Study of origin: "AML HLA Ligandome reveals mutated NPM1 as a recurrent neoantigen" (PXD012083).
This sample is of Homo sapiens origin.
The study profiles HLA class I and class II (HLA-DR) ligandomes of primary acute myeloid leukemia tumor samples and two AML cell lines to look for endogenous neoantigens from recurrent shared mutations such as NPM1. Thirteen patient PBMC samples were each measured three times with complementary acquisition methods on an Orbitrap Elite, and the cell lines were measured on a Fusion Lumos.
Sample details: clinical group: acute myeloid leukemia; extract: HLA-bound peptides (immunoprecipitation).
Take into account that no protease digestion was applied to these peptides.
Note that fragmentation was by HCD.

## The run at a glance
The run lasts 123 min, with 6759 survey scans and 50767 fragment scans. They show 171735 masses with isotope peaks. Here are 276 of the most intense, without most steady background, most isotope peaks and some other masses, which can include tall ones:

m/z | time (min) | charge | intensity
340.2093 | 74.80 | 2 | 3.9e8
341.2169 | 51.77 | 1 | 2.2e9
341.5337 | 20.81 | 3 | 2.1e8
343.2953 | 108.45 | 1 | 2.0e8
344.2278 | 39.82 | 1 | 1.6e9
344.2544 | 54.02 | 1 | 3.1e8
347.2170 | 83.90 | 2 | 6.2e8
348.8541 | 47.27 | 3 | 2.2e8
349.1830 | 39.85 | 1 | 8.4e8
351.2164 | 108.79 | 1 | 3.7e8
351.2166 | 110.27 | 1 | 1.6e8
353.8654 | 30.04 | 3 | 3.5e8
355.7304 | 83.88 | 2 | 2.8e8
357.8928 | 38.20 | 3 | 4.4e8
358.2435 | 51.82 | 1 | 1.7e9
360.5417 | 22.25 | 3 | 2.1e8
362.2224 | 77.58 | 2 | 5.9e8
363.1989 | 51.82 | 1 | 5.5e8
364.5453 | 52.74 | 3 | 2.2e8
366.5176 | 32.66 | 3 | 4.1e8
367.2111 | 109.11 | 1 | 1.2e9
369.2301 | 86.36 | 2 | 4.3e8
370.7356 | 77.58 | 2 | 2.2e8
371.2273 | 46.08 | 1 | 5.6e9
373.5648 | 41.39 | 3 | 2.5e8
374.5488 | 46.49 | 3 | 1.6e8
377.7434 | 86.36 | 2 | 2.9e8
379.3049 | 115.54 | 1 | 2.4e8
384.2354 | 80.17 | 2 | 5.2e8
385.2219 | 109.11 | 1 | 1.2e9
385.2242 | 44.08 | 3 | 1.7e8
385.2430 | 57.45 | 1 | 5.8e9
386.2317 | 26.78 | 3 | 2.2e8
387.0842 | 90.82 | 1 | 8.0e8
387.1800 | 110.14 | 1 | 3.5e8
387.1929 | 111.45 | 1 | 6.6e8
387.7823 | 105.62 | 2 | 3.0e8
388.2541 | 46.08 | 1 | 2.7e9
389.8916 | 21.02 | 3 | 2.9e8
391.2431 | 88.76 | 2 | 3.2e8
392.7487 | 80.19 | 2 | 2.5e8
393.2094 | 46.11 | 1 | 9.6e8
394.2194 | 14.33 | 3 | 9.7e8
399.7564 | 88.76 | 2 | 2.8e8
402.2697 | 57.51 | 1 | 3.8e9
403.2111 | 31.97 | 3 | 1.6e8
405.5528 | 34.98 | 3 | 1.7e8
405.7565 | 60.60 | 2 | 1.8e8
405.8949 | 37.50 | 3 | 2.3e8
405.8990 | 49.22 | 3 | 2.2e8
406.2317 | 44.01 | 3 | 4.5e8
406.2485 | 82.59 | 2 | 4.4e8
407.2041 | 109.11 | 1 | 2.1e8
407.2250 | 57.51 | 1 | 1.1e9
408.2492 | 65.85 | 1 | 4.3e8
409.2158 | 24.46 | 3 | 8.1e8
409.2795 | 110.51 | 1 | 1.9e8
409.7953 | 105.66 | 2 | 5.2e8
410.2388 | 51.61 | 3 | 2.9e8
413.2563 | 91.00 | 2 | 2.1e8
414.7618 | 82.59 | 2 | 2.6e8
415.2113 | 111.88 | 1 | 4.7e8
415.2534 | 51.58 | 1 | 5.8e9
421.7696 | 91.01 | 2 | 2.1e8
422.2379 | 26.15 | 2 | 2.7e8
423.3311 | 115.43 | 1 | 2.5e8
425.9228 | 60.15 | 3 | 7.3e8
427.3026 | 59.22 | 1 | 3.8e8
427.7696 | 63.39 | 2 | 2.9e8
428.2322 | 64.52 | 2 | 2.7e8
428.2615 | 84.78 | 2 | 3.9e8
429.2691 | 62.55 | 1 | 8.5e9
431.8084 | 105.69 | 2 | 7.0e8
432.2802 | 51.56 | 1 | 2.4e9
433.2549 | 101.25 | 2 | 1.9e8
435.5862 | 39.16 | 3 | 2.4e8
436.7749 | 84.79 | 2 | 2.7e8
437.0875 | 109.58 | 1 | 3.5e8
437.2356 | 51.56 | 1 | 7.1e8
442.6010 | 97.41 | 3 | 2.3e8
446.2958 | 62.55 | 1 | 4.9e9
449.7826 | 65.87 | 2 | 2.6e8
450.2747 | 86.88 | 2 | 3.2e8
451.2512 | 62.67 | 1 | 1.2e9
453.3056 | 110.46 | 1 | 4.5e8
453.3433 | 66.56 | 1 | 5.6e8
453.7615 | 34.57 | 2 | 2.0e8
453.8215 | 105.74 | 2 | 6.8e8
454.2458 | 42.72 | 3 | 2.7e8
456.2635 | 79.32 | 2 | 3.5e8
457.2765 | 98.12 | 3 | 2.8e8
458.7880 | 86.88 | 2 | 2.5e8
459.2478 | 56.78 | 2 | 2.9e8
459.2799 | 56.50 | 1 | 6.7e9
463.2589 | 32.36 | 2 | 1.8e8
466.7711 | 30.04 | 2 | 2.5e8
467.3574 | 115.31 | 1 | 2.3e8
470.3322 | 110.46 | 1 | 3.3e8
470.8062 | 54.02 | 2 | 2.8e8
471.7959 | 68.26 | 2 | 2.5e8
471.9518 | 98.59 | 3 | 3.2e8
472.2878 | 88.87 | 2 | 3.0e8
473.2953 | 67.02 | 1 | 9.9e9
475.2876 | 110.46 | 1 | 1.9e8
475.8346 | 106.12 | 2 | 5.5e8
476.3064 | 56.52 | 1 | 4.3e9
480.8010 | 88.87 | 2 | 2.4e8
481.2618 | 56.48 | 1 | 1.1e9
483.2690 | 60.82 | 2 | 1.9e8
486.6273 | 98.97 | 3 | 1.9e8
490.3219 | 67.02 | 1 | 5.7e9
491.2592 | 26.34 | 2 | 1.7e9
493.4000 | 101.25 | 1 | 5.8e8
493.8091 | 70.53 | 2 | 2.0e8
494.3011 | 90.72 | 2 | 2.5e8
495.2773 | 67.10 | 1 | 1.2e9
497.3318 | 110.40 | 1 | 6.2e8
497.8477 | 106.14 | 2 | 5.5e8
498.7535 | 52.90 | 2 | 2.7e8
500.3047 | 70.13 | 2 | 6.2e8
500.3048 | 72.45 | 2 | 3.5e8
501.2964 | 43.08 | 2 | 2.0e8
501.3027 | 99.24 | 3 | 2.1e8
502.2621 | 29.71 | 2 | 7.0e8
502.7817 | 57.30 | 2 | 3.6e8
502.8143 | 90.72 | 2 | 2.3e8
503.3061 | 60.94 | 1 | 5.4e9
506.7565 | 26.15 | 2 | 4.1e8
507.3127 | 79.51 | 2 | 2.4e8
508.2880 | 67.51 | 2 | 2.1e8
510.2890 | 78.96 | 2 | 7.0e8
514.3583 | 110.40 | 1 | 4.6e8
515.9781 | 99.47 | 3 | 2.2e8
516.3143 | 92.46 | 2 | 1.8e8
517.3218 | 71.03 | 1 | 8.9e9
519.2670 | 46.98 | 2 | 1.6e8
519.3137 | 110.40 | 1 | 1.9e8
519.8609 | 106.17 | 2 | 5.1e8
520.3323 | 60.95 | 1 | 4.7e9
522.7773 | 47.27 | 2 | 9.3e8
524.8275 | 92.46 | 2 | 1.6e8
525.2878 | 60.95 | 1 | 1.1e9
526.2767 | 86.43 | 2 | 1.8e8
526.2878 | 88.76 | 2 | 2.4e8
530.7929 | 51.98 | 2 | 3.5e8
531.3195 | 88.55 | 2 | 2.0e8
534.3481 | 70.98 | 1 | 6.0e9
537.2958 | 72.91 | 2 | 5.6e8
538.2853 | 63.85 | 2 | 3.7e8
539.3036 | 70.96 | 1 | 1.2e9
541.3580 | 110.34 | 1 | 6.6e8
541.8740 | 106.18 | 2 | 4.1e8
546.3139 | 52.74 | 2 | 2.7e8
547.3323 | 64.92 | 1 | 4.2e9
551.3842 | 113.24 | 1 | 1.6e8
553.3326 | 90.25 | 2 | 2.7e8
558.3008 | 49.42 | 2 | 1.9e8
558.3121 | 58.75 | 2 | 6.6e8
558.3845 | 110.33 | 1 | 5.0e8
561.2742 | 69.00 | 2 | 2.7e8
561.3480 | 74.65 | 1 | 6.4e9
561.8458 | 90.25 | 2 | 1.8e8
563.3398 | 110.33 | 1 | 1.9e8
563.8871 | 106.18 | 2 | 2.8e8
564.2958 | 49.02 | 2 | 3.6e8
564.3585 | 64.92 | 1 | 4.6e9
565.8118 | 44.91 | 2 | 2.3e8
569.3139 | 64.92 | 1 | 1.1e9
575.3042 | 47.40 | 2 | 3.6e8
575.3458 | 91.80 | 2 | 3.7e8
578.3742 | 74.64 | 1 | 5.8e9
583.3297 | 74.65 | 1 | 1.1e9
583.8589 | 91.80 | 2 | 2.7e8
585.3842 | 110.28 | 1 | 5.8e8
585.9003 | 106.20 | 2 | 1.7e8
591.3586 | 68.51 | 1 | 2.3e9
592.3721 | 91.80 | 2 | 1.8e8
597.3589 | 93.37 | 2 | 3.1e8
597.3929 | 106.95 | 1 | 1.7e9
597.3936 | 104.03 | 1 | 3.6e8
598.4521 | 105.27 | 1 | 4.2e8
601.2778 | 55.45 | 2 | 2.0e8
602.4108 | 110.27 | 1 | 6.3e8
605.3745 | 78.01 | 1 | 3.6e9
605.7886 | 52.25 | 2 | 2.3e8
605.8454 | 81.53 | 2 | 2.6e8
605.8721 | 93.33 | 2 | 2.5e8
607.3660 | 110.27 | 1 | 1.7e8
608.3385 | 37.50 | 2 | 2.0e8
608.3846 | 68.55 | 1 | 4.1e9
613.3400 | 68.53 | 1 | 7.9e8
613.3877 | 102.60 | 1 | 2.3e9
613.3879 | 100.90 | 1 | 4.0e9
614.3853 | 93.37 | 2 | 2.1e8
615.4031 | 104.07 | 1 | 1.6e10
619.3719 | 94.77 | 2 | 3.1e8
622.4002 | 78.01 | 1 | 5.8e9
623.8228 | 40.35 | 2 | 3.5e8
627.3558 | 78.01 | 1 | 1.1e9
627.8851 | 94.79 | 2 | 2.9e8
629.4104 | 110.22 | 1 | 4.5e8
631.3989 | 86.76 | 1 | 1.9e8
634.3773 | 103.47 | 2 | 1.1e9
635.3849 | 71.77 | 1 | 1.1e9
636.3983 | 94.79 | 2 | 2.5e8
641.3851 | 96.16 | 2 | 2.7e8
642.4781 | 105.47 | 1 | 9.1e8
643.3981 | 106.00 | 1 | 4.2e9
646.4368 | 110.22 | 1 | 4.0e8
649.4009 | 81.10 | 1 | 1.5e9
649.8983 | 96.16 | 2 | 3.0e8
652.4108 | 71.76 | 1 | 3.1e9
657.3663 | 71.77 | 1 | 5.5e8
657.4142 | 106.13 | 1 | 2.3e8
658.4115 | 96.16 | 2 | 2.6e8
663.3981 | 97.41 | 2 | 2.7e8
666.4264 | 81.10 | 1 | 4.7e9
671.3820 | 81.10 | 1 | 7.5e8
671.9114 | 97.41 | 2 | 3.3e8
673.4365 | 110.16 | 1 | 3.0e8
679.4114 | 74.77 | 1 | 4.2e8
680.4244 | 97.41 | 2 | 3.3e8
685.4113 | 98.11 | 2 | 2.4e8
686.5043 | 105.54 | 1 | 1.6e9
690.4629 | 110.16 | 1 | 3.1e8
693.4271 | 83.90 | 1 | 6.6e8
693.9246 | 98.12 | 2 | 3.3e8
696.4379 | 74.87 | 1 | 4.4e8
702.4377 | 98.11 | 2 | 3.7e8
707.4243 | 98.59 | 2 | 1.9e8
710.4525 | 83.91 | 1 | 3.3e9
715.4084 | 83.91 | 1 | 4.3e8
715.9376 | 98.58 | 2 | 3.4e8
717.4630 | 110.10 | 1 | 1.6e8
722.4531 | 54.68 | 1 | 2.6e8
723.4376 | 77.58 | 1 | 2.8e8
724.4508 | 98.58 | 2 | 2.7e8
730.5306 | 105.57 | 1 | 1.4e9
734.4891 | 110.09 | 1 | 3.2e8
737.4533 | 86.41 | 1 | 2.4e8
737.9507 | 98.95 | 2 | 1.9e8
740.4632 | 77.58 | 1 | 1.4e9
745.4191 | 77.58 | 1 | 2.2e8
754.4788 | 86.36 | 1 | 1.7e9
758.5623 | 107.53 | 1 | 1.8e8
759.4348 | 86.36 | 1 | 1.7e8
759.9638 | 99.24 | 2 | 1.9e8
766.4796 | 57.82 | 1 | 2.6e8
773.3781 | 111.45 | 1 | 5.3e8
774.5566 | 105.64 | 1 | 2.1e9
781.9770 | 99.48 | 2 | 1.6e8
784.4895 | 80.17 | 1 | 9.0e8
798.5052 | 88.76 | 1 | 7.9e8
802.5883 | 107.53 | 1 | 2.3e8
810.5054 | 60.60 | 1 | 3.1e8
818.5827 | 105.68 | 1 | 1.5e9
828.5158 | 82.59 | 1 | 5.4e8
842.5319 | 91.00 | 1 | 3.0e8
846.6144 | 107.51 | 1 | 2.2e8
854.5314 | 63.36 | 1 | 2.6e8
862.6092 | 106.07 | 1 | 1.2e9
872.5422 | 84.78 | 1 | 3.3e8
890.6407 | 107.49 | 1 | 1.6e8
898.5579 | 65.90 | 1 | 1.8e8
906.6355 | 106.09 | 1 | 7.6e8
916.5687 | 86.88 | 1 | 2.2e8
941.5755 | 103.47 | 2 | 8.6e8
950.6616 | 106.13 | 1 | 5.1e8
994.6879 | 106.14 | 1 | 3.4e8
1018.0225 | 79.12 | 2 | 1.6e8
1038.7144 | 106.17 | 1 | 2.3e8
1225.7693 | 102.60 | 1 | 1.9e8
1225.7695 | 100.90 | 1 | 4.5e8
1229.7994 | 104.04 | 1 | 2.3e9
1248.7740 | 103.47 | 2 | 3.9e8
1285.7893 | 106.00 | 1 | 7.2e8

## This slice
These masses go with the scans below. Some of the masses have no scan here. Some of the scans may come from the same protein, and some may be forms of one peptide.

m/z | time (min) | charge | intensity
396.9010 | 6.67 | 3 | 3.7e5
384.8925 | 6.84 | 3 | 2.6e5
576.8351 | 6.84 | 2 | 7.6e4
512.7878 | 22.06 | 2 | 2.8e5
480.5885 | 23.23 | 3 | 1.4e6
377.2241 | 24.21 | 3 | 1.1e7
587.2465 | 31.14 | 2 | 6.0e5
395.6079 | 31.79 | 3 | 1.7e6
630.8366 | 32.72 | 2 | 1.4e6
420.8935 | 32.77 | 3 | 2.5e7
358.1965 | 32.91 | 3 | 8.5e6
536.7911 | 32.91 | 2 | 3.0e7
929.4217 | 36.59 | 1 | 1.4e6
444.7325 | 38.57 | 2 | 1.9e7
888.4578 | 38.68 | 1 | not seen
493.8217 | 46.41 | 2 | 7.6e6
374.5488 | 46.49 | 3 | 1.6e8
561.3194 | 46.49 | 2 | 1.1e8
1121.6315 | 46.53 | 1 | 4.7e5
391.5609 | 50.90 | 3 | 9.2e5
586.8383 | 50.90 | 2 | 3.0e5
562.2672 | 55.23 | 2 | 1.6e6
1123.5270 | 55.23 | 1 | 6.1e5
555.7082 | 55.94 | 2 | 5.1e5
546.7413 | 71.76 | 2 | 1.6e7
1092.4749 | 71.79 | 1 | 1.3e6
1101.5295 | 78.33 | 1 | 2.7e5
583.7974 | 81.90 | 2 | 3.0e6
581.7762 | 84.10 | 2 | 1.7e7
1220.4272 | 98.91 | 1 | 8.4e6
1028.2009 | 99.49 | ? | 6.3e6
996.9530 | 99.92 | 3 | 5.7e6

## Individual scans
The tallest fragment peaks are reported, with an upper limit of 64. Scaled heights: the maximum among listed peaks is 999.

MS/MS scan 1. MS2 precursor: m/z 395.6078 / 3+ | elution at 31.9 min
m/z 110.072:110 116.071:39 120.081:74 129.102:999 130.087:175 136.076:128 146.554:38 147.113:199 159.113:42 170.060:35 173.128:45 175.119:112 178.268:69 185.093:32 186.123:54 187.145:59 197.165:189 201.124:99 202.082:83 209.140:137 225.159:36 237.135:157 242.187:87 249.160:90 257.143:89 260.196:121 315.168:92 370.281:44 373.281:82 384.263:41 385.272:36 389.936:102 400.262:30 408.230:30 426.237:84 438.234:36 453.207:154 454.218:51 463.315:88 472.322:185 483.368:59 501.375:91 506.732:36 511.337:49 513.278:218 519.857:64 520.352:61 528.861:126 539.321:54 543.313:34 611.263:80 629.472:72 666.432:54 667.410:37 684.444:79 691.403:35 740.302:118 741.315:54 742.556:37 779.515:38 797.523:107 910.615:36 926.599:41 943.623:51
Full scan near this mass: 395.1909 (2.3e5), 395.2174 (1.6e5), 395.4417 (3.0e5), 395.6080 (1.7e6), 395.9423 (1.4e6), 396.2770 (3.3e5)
Suggested sequence: KISNLKKILK
Assignment confidence: confident, 99%
Ion assignments: y1 at 147.113 | y2 at 260.196 | y3 at 373.281 | y3²⁺ at 187.145 | y4 at 501.375 | y5 at 629.472 | y6 at 742.556 | y8 at 943.623 | y8²⁺ at 472.322 | y9²⁺ at 528.861 | b2 at 242.187 | b6 at 684.444 | b8²⁺ at 463.315 | b9²⁺ at 519.857 | y1-H2O at 129.102 | y1-NH3 at 130.087 | y4-H2O at 483.368 | y8-NH3 at 926.599 | y9-NH3²⁺ at 520.352 | b2-NH3 at 225.159 | b4-NH3 at 426.237 | b5-NH3 at 539.321 | b6-H2O at 666.432 | b6-NH3 at 667.410 | precursor-NH3³⁺ at 389.936 | internal ISN at 315.168 | internal LKK at 370.281

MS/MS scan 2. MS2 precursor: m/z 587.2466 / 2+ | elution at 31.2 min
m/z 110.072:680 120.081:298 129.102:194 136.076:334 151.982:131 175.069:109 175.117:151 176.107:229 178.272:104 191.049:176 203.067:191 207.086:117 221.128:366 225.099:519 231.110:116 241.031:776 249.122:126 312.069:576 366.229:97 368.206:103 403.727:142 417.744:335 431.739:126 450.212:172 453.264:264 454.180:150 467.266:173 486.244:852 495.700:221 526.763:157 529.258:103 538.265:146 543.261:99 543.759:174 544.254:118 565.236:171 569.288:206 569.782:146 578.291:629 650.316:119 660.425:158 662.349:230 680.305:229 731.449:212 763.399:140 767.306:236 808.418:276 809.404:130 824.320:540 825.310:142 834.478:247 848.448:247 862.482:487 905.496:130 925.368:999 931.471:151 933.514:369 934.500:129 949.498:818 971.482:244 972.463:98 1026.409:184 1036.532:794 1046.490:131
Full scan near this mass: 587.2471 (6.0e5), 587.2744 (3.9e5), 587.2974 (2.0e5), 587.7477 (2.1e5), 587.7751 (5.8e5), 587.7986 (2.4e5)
Suggested sequence: FTTGSDDATCR
Assignment confidence: confident, 99%
Ion assignments: y1 at 175.117 | y4 at 450.212 | y5 at 565.236 | y7 at 767.306 | y8 at 824.320 | y9 at 925.368 | y10 at 1026.409 | b2 at 249.122 | y9-H2O²⁺ at 454.180 | b2-H2O at 231.110 | a2 at 221.128 | imm. F at 120.081

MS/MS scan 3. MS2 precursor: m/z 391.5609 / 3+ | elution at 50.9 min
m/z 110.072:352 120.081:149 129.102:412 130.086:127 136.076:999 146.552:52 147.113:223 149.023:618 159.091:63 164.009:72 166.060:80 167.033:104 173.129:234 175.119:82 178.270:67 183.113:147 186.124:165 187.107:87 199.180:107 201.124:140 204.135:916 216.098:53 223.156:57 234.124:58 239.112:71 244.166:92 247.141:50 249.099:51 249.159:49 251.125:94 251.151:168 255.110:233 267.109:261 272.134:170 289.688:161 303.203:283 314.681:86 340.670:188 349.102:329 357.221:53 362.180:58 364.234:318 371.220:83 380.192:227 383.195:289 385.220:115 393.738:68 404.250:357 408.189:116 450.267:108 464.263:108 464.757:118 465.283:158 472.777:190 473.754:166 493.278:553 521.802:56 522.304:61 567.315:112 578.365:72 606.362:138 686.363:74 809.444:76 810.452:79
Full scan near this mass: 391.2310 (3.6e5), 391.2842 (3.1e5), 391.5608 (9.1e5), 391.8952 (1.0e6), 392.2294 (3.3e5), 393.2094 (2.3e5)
Suggested sequence: LIHEIYTVGK
Assignment confidence: confident, 99%
Ion assignments: y1 at 147.113 | y2 at 204.135 | y3 at 303.203 | y4 at 404.250 | y5 at 567.315 | y7 at 809.444 | y8²⁺ at 473.754 | b3 at 364.234 | b4 at 493.278 | b4²⁺ at 247.141 | b5 at 606.362 | b6²⁺ at 385.220 | y1-H2O at 129.102 | y1-NH3 at 130.086 | y2-H2O at 186.124 | y2-NH3 at 187.107 | a2 at 199.180 | a4 at 465.283 | a5 at 578.365 | internal TV-CO at 173.129 | internal TV-H2O at 183.113 | internal TV at 201.124 | internal IH-CO at 223.156 | internal HE-CO at 239.112 | internal HE-H2O at 249.099 | internal IH at 251.151 | internal HE at 267.109 | internal IHE at 380.192 | imm. H at 110.072 | imm. Y at 136.076

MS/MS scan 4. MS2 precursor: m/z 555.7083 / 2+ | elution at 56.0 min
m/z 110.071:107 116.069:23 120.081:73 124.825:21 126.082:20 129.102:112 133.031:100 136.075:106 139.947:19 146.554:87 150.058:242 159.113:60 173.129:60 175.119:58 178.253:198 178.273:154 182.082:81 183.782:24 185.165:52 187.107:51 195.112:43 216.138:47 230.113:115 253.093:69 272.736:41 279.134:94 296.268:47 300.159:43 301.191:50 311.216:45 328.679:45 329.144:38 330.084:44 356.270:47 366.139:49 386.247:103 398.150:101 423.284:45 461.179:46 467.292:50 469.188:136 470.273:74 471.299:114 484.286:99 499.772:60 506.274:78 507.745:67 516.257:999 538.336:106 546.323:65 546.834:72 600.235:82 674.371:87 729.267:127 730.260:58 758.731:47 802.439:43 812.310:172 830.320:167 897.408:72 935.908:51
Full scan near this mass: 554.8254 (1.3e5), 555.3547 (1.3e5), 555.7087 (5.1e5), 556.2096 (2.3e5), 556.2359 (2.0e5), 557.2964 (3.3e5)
Suggested sequence: MEHAMETMM
Assignment confidence: confident, 99%
Ion assignments: y1 at 150.058 | b3 at 398.150 | b4 at 469.188 | b5 at 600.235 | b6 at 729.267 | b7 at 830.320 | b7-H2O at 812.310 | imm. H at 110.071

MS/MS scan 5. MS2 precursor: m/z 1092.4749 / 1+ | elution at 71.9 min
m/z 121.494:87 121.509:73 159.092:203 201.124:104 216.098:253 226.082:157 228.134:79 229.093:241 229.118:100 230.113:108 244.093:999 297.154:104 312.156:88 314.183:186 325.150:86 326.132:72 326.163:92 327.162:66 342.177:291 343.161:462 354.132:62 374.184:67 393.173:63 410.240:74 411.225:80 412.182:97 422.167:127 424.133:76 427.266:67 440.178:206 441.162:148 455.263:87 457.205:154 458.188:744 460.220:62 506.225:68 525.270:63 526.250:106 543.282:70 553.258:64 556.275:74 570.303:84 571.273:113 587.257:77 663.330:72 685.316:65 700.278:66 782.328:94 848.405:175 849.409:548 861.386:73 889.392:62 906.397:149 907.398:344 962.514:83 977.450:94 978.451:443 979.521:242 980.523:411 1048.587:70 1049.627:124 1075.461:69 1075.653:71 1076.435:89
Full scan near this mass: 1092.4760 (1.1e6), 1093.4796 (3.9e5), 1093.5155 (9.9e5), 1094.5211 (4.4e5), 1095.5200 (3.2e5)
Suggested sequence: DEWRETAW
Assignment confidence: probable, 90%
Ion assignments: y4 at 506.225 | y6 at 848.405 | y7 at 977.450 | b4 at 587.257 | precursor-NH3 at 1075.461 | imm. W at 159.092

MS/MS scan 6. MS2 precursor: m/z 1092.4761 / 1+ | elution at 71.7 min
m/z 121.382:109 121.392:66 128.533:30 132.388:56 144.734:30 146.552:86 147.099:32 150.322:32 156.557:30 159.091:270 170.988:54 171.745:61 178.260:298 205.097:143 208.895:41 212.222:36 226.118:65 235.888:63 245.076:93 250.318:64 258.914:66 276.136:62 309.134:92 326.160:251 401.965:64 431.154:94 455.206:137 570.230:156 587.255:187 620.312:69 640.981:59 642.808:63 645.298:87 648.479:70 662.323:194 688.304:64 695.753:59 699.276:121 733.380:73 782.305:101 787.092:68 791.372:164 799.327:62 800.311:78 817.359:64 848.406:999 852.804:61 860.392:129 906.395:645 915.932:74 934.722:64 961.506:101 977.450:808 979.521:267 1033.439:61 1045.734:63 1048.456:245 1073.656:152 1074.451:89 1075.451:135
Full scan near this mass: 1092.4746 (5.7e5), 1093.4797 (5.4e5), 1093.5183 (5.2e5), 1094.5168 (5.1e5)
Same precursor as scan 5 and at about the same time. Recurring here: that scan's b4, y6 and y7.
Suggested sequence: DEWRETAW
Assignment confidence: confident, 99%
Ion assignments: y1 at 205.097 | y2 at 276.136 | y5 at 662.323 | y6 at 848.406 | y7 at 977.450 | b2 at 245.076 | b3 at 431.154 | b4 at 587.255 | b6 at 817.359 | y5-NH3 at 645.298 | b4-NH3 at 570.230 | b5-NH3 at 699.276 | b6-H2O at 799.327 | b6-NH3 at 800.311 | precursor-H2O at 1074.451 | precursor-NH3 at 1075.451 | imm. W at 159.091

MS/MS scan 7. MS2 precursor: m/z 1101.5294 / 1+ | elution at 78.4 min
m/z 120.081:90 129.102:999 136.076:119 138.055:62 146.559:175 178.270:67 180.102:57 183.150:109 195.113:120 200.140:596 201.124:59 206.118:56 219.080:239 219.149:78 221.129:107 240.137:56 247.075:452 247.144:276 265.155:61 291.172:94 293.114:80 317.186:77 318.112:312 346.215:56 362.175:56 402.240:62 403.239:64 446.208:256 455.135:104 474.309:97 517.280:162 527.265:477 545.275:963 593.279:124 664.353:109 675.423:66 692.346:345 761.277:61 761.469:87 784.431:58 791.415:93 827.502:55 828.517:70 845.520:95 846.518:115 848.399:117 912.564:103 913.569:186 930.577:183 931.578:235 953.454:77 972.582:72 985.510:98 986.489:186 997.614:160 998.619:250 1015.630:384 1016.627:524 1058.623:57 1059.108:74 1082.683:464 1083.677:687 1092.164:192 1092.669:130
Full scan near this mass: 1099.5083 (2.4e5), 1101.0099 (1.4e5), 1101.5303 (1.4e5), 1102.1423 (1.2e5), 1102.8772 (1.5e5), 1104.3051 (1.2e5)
Suggested sequence: DMAKVFVEY
Assignment confidence: confident, 99%
Ion assignments: y6 at 784.431 | b2 at 247.075 | b3 at 318.112 | b4 at 446.208 | b5 at 545.275 | b6 at 692.346 | b7 at 791.415 | y2-H2O at 293.114 | b5-H2O at 527.265 | a2 at 219.080 | a5 at 517.280 | a6 at 664.353 | internal VFV at 346.215 | internal KVFV at 474.309 | imm. F at 120.081 | imm. Y at 136.076

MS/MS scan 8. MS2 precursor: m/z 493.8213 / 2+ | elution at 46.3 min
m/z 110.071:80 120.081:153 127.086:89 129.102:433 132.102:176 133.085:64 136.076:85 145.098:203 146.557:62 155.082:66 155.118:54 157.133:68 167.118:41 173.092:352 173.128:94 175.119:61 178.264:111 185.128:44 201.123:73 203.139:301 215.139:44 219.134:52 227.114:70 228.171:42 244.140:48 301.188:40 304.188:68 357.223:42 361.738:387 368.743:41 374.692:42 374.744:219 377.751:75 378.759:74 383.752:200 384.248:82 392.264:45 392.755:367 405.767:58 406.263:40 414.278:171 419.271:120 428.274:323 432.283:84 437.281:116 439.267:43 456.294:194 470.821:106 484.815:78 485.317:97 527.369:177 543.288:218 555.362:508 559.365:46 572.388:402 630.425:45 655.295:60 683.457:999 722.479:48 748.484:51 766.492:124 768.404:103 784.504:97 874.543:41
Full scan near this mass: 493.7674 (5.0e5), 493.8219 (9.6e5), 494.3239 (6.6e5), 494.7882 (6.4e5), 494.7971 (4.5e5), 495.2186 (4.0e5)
Suggested sequence: SRLVVKTAL
Assignment confidence: confident, 99%
Ion assignments: y1 at 132.102 | y2 at 203.139 | y3 at 304.188 | y4 at 432.283 | y6 at 630.425 | b2 at 244.140 | b3 at 357.223 | b4 at 456.294 | b5 at 555.362 | b6 at 683.457 | b7 at 784.504 | b7²⁺ at 392.755 | b8²⁺ at 428.274 | y2-H2O at 185.128 | b2-NH3 at 227.114 | b4-NH3 at 439.267 | b7-H2O at 766.492 | b7-H2O²⁺ at 383.752 | b8-H2O²⁺ at 419.271 | a5 at 527.369 | precursor-H2O²⁺ at 484.815 | internal TA-CO at 145.098 | internal TA-H2O at 155.082 | internal TA at 173.092 | internal VK at 228.171 | internal KTA at 301.188

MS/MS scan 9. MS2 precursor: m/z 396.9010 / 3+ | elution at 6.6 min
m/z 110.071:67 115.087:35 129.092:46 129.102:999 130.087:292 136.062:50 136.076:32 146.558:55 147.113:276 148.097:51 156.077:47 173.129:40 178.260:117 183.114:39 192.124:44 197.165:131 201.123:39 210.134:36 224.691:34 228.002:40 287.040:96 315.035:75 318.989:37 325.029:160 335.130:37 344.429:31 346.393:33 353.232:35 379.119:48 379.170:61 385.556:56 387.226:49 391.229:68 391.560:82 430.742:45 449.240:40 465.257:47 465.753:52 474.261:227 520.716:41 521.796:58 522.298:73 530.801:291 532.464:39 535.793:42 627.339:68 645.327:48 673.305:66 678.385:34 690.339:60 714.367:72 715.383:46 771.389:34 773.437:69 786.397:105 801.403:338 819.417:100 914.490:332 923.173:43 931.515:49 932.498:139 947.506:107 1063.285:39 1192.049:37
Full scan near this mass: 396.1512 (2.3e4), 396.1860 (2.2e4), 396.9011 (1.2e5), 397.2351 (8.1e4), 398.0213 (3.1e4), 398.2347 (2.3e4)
Suggested sequence: KLSSPRGGMKK
Assignment confidence: confident, 99%
Ion assignments: y1 at 147.113 | y7 at 773.437 | y7²⁺ at 387.226 | y8²⁺ at 430.742 | y9 at 947.506 | y9²⁺ at 474.261 | y10²⁺ at 530.801 | b9 at 914.490 | b10²⁺ at 521.796 | y1-H2O at 129.102 | y1-NH3 at 130.087 | y9-H2O²⁺ at 465.257 | b9-NH3²⁺ at 449.240 | precursor-NH3³⁺ at 391.229 | internal PRGGMK at 627.339 | precursor-NH3³⁺ 13C at 391.560 | b10²⁺ 13C at 522.298

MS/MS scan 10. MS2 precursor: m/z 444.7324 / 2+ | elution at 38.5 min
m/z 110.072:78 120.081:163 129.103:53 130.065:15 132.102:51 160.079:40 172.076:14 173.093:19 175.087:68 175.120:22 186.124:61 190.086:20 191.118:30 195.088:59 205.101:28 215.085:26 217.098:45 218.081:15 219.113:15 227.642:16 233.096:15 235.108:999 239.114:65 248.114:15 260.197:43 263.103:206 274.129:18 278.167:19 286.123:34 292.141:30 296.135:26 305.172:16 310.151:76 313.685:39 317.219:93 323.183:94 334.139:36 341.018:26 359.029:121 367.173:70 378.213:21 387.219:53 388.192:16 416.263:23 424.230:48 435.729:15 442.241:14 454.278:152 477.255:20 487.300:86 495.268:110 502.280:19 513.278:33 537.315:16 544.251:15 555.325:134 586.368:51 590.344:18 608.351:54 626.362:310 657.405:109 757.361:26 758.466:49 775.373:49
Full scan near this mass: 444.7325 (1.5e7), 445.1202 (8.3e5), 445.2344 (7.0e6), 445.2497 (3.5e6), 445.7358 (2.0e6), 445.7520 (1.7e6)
Suggested sequence: DFATHGKL
Assignment confidence: confident, 99%
Ion assignments: y1 at 132.102 | y2 at 260.197 | y3 at 317.219 | y4 at 454.278 | y4²⁺ at 227.642 | y5 at 555.325 | y5²⁺ at 278.167 | y6 at 626.362 | y6²⁺ at 313.685 | y7²⁺ at 387.219 | b2 at 263.103 | b3 at 334.139 | b7 at 757.361 | y5-H2O at 537.315 | y6-H2O at 608.351 | y6-NH3²⁺ at 305.172 | y7-H2O²⁺ at 378.213 | a2 at 235.108 | precursor-H2O²⁺ at 435.729 | internal AT at 173.093 | internal GK at 186.124 | internal FA-CO at 191.118 | internal HG at 195.088 | internal FA at 219.113 | internal TH at 239.114 | internal ATH-H2O at 292.141 | internal THG at 296.135 | internal ATH at 310.151 | internal HGK at 323.183 | internal ATHG at 367.173 | internal THGK at 424.230 | imm. H at 110.072 | imm. F at 120.081

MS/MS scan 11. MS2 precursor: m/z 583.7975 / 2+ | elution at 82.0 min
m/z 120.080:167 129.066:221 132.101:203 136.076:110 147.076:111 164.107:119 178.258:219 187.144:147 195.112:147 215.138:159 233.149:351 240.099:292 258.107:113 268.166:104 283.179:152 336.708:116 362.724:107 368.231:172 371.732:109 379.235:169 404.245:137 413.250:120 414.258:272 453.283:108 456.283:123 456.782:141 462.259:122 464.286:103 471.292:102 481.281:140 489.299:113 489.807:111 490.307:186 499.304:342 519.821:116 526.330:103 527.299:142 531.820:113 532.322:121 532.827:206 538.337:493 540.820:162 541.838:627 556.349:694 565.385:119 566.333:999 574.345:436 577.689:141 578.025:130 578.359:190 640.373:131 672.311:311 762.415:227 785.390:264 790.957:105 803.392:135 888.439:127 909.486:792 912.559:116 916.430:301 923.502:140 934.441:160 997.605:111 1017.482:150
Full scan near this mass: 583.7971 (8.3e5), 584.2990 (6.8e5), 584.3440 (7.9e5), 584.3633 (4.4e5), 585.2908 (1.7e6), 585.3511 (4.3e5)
Suggested sequence: EQFERLMTI
Assignment confidence: confident, 99%
Ion assignments: y1 at 132.101 | y2 at 233.149 | y6 at 762.415 | y7 at 909.486 | b2 at 258.107 | b7 at 934.441 | y2-H2O at 215.138 | b2-H2O at 240.099 | b5-H2O at 672.311 | b6-H2O at 785.390 | b7-H2O at 916.430 | b8-H2O at 1017.482 | imm. F at 120.080

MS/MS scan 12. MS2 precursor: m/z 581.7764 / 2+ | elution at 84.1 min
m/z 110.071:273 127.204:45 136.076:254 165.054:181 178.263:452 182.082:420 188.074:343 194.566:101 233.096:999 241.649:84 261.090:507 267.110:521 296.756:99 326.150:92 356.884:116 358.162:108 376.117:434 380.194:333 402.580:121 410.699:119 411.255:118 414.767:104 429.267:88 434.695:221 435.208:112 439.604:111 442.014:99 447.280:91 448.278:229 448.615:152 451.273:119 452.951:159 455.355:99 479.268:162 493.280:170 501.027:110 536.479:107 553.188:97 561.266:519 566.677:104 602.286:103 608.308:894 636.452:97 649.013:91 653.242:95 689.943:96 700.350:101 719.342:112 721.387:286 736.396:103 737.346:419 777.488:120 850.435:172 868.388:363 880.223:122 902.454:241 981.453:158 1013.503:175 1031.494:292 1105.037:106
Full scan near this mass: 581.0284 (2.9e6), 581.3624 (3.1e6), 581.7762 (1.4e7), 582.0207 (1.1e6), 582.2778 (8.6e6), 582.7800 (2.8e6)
Suggested sequence: MEDLIHEIY
Assignment confidence: confident, 99%
Ion assignments: y1 at 182.082 | y4 at 561.266 | y7 at 902.454 | y8 at 1031.494 | b2 at 261.090 | b3 at 376.117 | b5 at 602.286 | b7 at 868.388 | b7²⁺ at 434.695 | b8 at 981.453 | y8-H2O at 1013.503 | a2 at 233.096 | internal EDL at 358.162 | internal IHE at 380.194 | imm. H at 110.071 | imm. Y at 136.076

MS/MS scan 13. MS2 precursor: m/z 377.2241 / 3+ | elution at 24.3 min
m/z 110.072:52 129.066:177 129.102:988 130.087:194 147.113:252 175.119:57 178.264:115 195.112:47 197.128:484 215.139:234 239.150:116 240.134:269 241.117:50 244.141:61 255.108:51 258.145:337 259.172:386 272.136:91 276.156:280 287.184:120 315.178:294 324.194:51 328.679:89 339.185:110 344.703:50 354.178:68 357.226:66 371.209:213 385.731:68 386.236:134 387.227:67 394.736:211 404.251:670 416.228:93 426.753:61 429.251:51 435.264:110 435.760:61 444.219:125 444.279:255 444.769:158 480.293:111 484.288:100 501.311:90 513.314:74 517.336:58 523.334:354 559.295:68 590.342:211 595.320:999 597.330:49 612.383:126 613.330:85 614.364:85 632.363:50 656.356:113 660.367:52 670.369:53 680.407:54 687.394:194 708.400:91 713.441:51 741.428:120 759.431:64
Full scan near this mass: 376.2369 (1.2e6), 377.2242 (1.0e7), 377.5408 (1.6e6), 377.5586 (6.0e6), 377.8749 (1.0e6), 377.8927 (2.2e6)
Suggested sequence: EIVRDIKEK
Assignment confidence: probable, 90%
Ion assignments: y1 at 147.113 | y2 at 276.156 | y3 at 404.251 | y4 at 517.336 | y4²⁺ at 259.172 | y5 at 632.363 | y6²⁺ at 394.736 | b5 at 613.330 | y1-H2O at 129.102 | y1-NH3 at 130.087 | y2-H2O at 258.145 | y3-H2O at 386.236 | y3-NH3 at 387.227 | y6-H2O²⁺ at 385.731 | y7-H2O²⁺ at 435.264 | y7-NH3²⁺ at 435.760 | b3-H2O at 324.194 | b4-H2O at 480.293 | b5-H2O at 595.320 | b6-H2O at 708.400 | a2 at 215.139 | internal RD-CO at 244.141 | internal RD at 272.136 | internal IVRD at 484.288 | internal RDIK at 513.314

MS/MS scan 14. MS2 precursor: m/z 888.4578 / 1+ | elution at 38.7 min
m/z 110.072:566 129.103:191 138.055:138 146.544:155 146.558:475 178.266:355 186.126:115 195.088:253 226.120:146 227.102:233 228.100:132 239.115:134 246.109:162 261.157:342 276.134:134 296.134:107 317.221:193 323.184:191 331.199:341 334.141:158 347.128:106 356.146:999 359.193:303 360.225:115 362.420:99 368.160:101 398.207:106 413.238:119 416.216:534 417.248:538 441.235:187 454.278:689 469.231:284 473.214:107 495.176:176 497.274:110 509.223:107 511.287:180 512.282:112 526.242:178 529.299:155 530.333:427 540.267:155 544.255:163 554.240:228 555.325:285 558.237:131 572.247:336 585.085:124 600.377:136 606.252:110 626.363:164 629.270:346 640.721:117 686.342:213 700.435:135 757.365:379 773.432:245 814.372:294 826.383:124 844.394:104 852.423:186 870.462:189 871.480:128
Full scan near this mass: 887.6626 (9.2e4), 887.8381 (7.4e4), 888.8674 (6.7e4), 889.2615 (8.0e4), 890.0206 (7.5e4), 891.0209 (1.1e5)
The same neutral mass as scan 10, in a different charge state and at about the same time. Recurring here: that scan's b3, b7, y3, y4, y5 and y6.
Suggested sequence: DFATHGKL
Assignment confidence: confident, 99%
Ion assignments: y3 at 317.221 | y4 at 454.278 | y5 at 555.325 | y6 at 626.363 | y7 at 773.432 | b3 at 334.141 | b5 at 572.247 | b6 at 629.270 | b7 at 757.365 | b5-H2O at 554.240 | a5 at 544.255 | internal THG at 296.134 | internal HGK at 323.184 | imm. H at 110.072

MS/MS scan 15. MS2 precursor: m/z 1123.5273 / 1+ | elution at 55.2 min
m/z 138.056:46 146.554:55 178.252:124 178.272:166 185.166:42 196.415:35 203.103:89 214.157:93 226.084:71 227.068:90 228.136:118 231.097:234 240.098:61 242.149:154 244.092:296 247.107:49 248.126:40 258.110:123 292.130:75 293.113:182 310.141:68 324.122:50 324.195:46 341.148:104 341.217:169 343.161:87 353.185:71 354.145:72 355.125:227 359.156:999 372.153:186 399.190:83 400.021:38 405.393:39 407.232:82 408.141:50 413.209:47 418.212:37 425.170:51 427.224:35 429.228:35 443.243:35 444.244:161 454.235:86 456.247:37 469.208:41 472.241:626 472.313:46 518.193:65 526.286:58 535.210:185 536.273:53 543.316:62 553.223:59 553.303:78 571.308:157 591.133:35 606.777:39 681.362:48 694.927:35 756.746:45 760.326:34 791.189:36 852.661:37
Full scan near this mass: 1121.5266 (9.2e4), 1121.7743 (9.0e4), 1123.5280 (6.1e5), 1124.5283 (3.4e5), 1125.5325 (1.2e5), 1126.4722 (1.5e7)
Suggested sequence: TEQLVQDQY
Assignment confidence: confident, 99%
Ion assignments: y2 at 310.141 | y3 at 425.170 | y4 at 553.223 | b2 at 231.097 | b3 at 359.156 | b4 at 472.241 | b5 at 571.308 | y2-H2O at 292.130 | y4-H2O at 535.210 | b4-H2O at 454.235 | b5-H2O at 553.303 | b6-H2O at 681.362 | a2 at 203.103 | a4 at 444.244 | a5 at 543.316 | internal QLV at 341.217 | internal VQD at 343.161 | internal QDQ at 372.153 | internal LVQD at 456.247

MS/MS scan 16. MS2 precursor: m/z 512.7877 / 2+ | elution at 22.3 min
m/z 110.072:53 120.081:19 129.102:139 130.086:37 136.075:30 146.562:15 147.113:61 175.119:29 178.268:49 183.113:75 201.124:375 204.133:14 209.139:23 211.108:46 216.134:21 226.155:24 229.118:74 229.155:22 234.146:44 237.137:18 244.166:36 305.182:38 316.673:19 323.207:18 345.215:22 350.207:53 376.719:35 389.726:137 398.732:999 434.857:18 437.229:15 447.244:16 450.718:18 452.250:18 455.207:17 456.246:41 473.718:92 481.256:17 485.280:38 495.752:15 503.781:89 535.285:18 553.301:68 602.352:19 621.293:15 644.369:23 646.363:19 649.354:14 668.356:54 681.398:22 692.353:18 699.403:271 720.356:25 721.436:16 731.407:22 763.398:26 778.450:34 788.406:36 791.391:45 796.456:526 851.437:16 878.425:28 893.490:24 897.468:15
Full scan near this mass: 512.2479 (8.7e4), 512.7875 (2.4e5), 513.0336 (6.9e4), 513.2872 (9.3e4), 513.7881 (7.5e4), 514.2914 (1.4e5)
Suggested sequence: EVPPKETPK
Assignment confidence: confident, 99%
Ion assignments: y1 at 147.113 | y2 at 244.166 | y3 at 345.215 | y5 at 602.352 | y6 at 699.403 | y6²⁺ at 350.207 | y7 at 796.456 | y7²⁺ at 398.732 | b2 at 229.118 | y1-H2O at 129.102 | y1-NH3 at 130.086 | y2-H2O at 226.155 | y4-H2O at 456.246 | y6-H2O at 681.398 | y7-H2O at 778.450 | y7-H2O²⁺ at 389.726 | b2-H2O at 211.108 | b7-H2O at 763.398 | a2 at 201.124 | precursor-H2O²⁺ at 503.781 | internal PPK at 323.207 | internal PPKE at 452.250 | internal PPKET at 553.301

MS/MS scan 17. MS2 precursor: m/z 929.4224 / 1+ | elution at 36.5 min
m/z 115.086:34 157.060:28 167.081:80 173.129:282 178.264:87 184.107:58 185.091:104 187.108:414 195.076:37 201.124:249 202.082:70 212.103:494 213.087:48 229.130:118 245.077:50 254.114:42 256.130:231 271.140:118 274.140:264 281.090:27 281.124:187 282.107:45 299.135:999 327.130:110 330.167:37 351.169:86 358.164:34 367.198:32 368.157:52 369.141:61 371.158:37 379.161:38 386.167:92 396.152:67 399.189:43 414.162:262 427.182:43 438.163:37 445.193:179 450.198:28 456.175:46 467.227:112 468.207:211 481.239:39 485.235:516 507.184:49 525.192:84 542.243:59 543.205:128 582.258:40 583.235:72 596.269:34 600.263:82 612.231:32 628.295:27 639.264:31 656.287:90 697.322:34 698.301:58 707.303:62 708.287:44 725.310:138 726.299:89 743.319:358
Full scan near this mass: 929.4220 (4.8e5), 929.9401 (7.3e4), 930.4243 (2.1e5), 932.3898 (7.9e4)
Suggested sequence: SIEDPNSPA
Assignment confidence: confident, 99%
Ion assignments: y2 at 187.108 | y3 at 274.140 | y5 at 485.235 | y6 at 600.263 | b2 at 201.124 | b3 at 330.167 | b4 at 445.193 | b5 at 542.243 | b6 at 656.287 | b7 at 743.319 | y3-H2O at 256.130 | y4-NH3 at 371.158 | y5-H2O at 467.227 | y5-NH3 at 468.207 | y6-NH3 at 583.235 | b4-H2O at 427.182 | b6-NH3 at 639.264 | b7-H2O at 725.310 | b7-NH3 at 726.299 | a2 at 173.129 | a6 at 628.295 | internal SP-H2O at 167.081 | internal PN-CO at 184.107 | internal SP at 185.091 | internal NS at 202.082 | internal PN at 212.103 | internal DP at 213.087 | internal ED at 245.077 | internal PNS-H2O at 281.124 | internal PNS at 299.135 | internal DPN at 327.130 | internal IED at 358.164 | internal DPNS at 414.162 | internal EDPN at 456.175

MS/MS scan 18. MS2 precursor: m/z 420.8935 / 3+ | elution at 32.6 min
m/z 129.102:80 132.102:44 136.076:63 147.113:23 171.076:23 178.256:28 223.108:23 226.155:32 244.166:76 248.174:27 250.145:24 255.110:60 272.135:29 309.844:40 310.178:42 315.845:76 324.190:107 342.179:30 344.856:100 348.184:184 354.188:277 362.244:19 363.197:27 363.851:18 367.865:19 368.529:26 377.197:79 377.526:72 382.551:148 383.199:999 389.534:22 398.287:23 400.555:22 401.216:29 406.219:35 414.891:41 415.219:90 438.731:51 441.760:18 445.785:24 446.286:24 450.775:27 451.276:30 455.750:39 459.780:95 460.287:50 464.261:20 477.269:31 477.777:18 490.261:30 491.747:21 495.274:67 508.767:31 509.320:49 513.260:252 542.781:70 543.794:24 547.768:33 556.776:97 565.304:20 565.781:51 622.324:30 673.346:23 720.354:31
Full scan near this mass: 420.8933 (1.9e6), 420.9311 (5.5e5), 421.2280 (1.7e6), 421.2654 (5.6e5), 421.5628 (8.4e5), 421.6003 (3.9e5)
Suggested sequence: DRLRTERDSL
Assignment confidence: confident, 99%
Ion assignments: y1 at 132.102 | y4 at 490.261 | y6 at 720.354 | y7²⁺ at 438.731 | y8²⁺ at 495.274 | y9³⁺ at 382.551 | b2 at 272.135 | b7²⁺ at 464.261 | b2-NH3 at 255.110 | b7-NH3²⁺ at 455.750 | b8-NH3²⁺ at 513.260 | b9-NH3²⁺ at 556.776 | precursor-H2O³⁺ at 414.891 | precursor-NH3³⁺ at 415.219

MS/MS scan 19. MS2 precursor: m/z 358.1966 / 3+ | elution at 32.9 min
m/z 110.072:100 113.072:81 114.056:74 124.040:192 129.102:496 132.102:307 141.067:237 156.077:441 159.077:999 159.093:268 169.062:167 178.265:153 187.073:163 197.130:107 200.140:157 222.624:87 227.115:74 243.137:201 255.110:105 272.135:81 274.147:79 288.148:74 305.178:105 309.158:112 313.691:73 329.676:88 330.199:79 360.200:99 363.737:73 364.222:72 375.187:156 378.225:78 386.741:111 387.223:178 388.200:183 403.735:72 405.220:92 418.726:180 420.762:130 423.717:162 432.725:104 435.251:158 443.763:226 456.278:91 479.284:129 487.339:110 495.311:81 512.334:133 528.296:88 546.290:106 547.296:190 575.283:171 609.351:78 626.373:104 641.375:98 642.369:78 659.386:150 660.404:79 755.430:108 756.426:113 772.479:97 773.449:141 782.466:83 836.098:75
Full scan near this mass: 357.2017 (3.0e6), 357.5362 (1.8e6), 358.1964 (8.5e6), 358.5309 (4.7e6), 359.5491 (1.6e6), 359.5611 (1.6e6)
Suggested sequence: DANLRKNEL
Assignment confidence: confident, 99%
Ion assignments: y1 at 132.102 | y3 at 375.187 | y5 at 659.386 | y5²⁺ at 330.199 | y6 at 772.479 | y6²⁺ at 386.741 | y7²⁺ at 443.763 | y8²⁺ at 479.284 | b2 at 187.073 | y2-H2O at 243.137 | y5-H2O at 641.375 | y5-NH3 at 642.369 | y6-NH3 at 755.430 | y6-NH3²⁺ at 378.225 | y7-NH3²⁺ at 435.251 | b2-H2O at 169.062 | a2 at 159.077 | internal NLRK at 512.334 | internal RKNE at 528.296

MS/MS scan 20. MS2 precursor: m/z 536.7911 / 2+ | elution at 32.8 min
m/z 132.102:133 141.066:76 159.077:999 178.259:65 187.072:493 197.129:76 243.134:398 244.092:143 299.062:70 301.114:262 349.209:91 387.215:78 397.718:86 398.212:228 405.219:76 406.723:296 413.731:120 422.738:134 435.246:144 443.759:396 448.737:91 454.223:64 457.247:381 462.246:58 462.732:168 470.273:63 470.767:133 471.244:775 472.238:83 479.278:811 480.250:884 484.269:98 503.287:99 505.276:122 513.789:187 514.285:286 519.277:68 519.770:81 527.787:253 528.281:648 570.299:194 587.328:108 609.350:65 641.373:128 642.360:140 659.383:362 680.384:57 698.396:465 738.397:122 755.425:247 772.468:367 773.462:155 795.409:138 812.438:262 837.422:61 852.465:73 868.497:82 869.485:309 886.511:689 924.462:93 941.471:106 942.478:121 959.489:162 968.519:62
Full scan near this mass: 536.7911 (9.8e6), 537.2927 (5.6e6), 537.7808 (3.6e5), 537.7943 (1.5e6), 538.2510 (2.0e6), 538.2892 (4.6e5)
The same neutral mass as scan 19, in a different charge state and at about the same time. Shared peaks include that scan's b2, y1, y5, y6, y7²⁺ and y8²⁺.
Suggested sequence: DANLRKNEL
Assignment confidence: confident, 99%
Ion assignments: y1 at 132.102 | y4 at 503.287 | y5 at 659.383 | y6 at 772.468 | y7 at 886.511 | y7²⁺ at 443.759 | y8²⁺ at 479.278 | b2 at 187.072 | b3 at 301.114 | b5 at 570.299 | b6 at 698.396 | b7 at 812.438 | b7²⁺ at 406.723 | b8²⁺ at 471.244 | y2-H2O at 243.134 | y5-H2O at 641.373 | y5-NH3 at 642.360 | y7-H2O at 868.497 | y7-NH3 at 869.485 | y7-NH3²⁺ at 435.246 | y8-H2O²⁺ at 470.273 | y8-NH3²⁺ at 470.767 | b6-H2O at 680.384 | b7-NH3 at 795.409 | b7-H2O²⁺ at 397.718 | b7-NH3²⁺ at 398.212 | b8-NH3 at 924.462 | b8-NH3²⁺ at 462.732 | a2 at 159.077 | precursor-H2O²⁺ at 527.787 | precursor-NH3²⁺ at 528.281 | internal NE at 244.092

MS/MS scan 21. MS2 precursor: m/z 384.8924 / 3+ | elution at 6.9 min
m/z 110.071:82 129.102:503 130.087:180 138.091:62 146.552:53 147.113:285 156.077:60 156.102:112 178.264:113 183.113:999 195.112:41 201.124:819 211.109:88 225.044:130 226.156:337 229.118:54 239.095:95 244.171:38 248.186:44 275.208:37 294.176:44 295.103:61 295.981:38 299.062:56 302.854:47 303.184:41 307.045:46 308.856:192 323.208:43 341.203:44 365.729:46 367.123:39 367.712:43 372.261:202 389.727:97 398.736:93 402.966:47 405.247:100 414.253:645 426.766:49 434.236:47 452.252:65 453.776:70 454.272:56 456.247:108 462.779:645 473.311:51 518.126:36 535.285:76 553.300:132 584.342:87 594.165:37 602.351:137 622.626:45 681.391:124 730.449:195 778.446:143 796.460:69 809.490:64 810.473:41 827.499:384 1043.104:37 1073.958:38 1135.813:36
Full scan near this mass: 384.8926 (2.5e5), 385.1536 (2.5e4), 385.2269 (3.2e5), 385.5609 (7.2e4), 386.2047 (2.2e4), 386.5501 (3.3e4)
Against scan 16, this peptide measures about 128.09 Da heavier. The peaks in common include scan 16's b2 and y1. Shifted by that mass, divided by the ion's charge: scan 16's y2 to 372.261 (y3 here), y3 to 473.311 (y4 here), y5 to 730.449 (y6 here), y6 to 827.499 (y7 here), y6²⁺ to 414.253 (y7²⁺ here).
Suggested sequence: EVPPKETPKK
Assignment confidence: confident, 99%
Ion assignments: y1 at 147.113 | y2 at 275.208 | y3 at 372.261 | y4 at 473.311 | y5 at 602.351 | y6 at 730.449 | y6²⁺ at 365.729 | y7 at 827.499 | y7²⁺ at 414.253 | y8²⁺ at 462.779 | y8³⁺ at 308.856 | b2 at 229.118 | y1-H2O at 129.102 | y1-NH3 at 130.087 | y5-H2O at 584.342 | y7-H2O at 809.490 | y7-NH3 at 810.473 | y7-H2O²⁺ at 405.247 | y8-H2O²⁺ at 453.776 | b2-H2O at 211.109 | a2 at 201.124 | internal PP at 195.112 | internal PK at 226.156 | internal PPK at 323.208 | internal PPKE at 452.252 | internal PKET at 456.247 | internal PPKET at 553.300 | internal PKETPK at 681.391

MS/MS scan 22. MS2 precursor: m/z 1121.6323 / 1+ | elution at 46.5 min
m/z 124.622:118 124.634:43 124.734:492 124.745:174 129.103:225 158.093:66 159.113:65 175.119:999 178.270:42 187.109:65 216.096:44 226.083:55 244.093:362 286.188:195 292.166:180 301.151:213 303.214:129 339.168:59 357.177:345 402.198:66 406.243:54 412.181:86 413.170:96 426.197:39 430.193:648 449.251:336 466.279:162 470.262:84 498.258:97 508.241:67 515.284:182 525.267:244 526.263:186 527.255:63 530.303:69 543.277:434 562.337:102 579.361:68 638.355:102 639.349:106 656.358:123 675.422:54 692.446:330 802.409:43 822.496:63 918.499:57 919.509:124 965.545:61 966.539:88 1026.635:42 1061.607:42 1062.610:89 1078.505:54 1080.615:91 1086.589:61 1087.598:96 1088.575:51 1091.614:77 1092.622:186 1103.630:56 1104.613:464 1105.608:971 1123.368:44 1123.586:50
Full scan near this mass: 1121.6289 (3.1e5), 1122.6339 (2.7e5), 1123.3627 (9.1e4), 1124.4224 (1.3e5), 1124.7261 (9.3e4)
Suggested sequence: SVNELIYKR
Assignment confidence: confident, 99%
Ion assignments: y1 at 175.119 | y2 at 303.214 | y3 at 466.279 | y4 at 579.361 | y5 at 692.446 | b2 at 187.109 | b3 at 301.151 | b4 at 430.193 | b5 at 543.277 | b6 at 656.358 | y4-NH3 at 562.337 | y5-NH3 at 675.422 | y7-NH3 at 918.499 | b4-H2O at 412.181 | b4-NH3 at 413.170 | b5-H2O at 525.267 | b6-H2O at 638.355 | a2 at 159.113 | a4 at 402.198 | a5 at 515.284 | precursor-H2O at 1103.630 | precursor-NH3 at 1104.613 | internal NE-CO at 216.096 | internal NE-H2O at 226.083 | internal NE at 244.093 | internal YK at 292.166 | internal NEL-H2O at 339.168 | internal NEL at 357.177 | internal NELI at 470.262

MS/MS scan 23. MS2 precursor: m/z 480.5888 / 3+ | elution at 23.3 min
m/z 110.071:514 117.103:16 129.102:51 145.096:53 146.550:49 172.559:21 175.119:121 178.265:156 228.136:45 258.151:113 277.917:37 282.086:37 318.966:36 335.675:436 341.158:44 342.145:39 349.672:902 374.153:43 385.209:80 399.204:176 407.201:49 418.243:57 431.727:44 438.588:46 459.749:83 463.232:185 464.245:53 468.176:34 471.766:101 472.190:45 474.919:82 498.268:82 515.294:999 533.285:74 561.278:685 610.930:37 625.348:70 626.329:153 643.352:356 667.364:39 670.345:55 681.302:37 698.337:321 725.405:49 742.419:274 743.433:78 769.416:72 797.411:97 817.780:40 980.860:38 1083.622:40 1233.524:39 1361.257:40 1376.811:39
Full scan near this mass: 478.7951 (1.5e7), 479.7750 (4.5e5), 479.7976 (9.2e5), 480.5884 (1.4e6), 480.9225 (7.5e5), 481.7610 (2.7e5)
Suggested sequence: RSYPGHVQPATAR
Assignment confidence: confident, 99%
Ion assignments: y1 at 175.119 | y4 at 418.243 | y5 at 515.294 | y5²⁺ at 258.151 | y6 at 643.352 | y7 at 742.419 | b3 at 407.201 | b5 at 561.278 | b6 at 698.337 | b6²⁺ at 349.672 | b7 at 797.411 | b7²⁺ at 399.204 | b8²⁺ at 463.232 | y5-NH3 at 498.268 | y6-H2O at 625.348 | y6-NH3 at 626.329 | y8-NH3²⁺ at 431.727 | y9-H2O²⁺ at 459.749 | b6-NH3²⁺ at 341.158 | a5 at 533.285 | a6 at 670.345 | internal VQ at 228.136 | imm. H at 110.071

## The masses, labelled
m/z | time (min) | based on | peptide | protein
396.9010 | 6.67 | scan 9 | KLSSPRGGMKK | RPL7
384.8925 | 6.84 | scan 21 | EVPPKETPKK | MARCKSL1
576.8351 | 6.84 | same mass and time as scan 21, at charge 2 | EVPPKETPKK | MARCKSL1
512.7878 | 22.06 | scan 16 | EVPPKETPK | MARCKSL1
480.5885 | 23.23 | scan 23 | RSYPGHVQPATAR | HOOK3
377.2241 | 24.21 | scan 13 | EIVRDIKEK | ACTG1 (or a close relative)
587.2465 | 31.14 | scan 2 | FTTGSDDATCR | GNB2
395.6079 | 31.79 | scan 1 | KISNLKKILK | HOOK3
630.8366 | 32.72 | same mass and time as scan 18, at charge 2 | DRLRTERDSL | HOOK3
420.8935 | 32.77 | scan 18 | DRLRTERDSL | HOOK3
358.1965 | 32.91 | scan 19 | DANLRKNEL | HOOK3
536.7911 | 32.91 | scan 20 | DANLRKNEL | HOOK3
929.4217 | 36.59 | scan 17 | SIEDPNSPA | HOOK3
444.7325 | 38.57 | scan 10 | DFATHGKL | MICAL1
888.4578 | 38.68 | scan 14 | DFATHGKL | MICAL1
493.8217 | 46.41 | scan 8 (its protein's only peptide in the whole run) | SRLVVKTAL | FHOD1 (rests on one peptide)
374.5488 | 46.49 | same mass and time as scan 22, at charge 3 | SVNELIYKR | RPL7
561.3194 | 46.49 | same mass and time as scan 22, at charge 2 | SVNELIYKR | RPL7
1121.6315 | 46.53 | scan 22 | SVNELIYKR | RPL7
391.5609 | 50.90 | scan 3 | LIHEIYTVGK | RPL7
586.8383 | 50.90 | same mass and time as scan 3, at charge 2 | LIHEIYTVGK | RPL7
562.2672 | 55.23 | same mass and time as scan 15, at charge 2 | TEQLVQDQY | PUM2 (or a close relative)
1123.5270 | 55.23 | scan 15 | TEQLVQDQY | PUM2 (or a close relative)
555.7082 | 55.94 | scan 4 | MEHAMETMM | S100A10
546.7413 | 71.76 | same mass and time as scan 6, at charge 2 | DEWRETAW | PUM2
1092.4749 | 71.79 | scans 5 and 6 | DEWRETAW | PUM2
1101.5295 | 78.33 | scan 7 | DMAKVFVEY | UBE4A
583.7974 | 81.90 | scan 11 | EQFERLMTI | UBE4A
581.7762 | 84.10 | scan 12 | MEDLIHEIY | RPL7
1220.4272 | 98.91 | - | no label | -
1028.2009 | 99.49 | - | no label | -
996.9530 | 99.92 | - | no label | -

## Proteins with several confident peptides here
- Scans 1, 17, 18, 19, 20 and 23: 5 peptides of Protein Hook homolog 3 (HOOK3, Q86VS8). These scans cover residues 72-81, 232-240, 411-420, 498-506 and 706-718 of its 718 residues.
- Scans 3, 9, 12 and 22: 4 peptides of Large ribosomal subunit protein uL30 (RPL7, P18124). These scans cover residues 149-157, 187-199 and 212-222 of its 248 residues.
- Scans 5, 6 and 15: 2 peptides of Pumilio homolog 2 (PUM2, Q8TB72). These scans cover residues 43-50 and 913-921 of its 1066 residues. 1 of the peptides could also come from a close relative.
- Scans 7 and 11: 2 peptides of Ubiquitin conjugation factor E4 A (UBE4A, Q14139). These scans cover residues 305-313 and 559-567 of its 1066 residues.
- Scans 16 and 21: 2 peptides of MARCKS-related protein (MARCKSL1, P49006). These scans cover residues 79-88 of its 195 residues.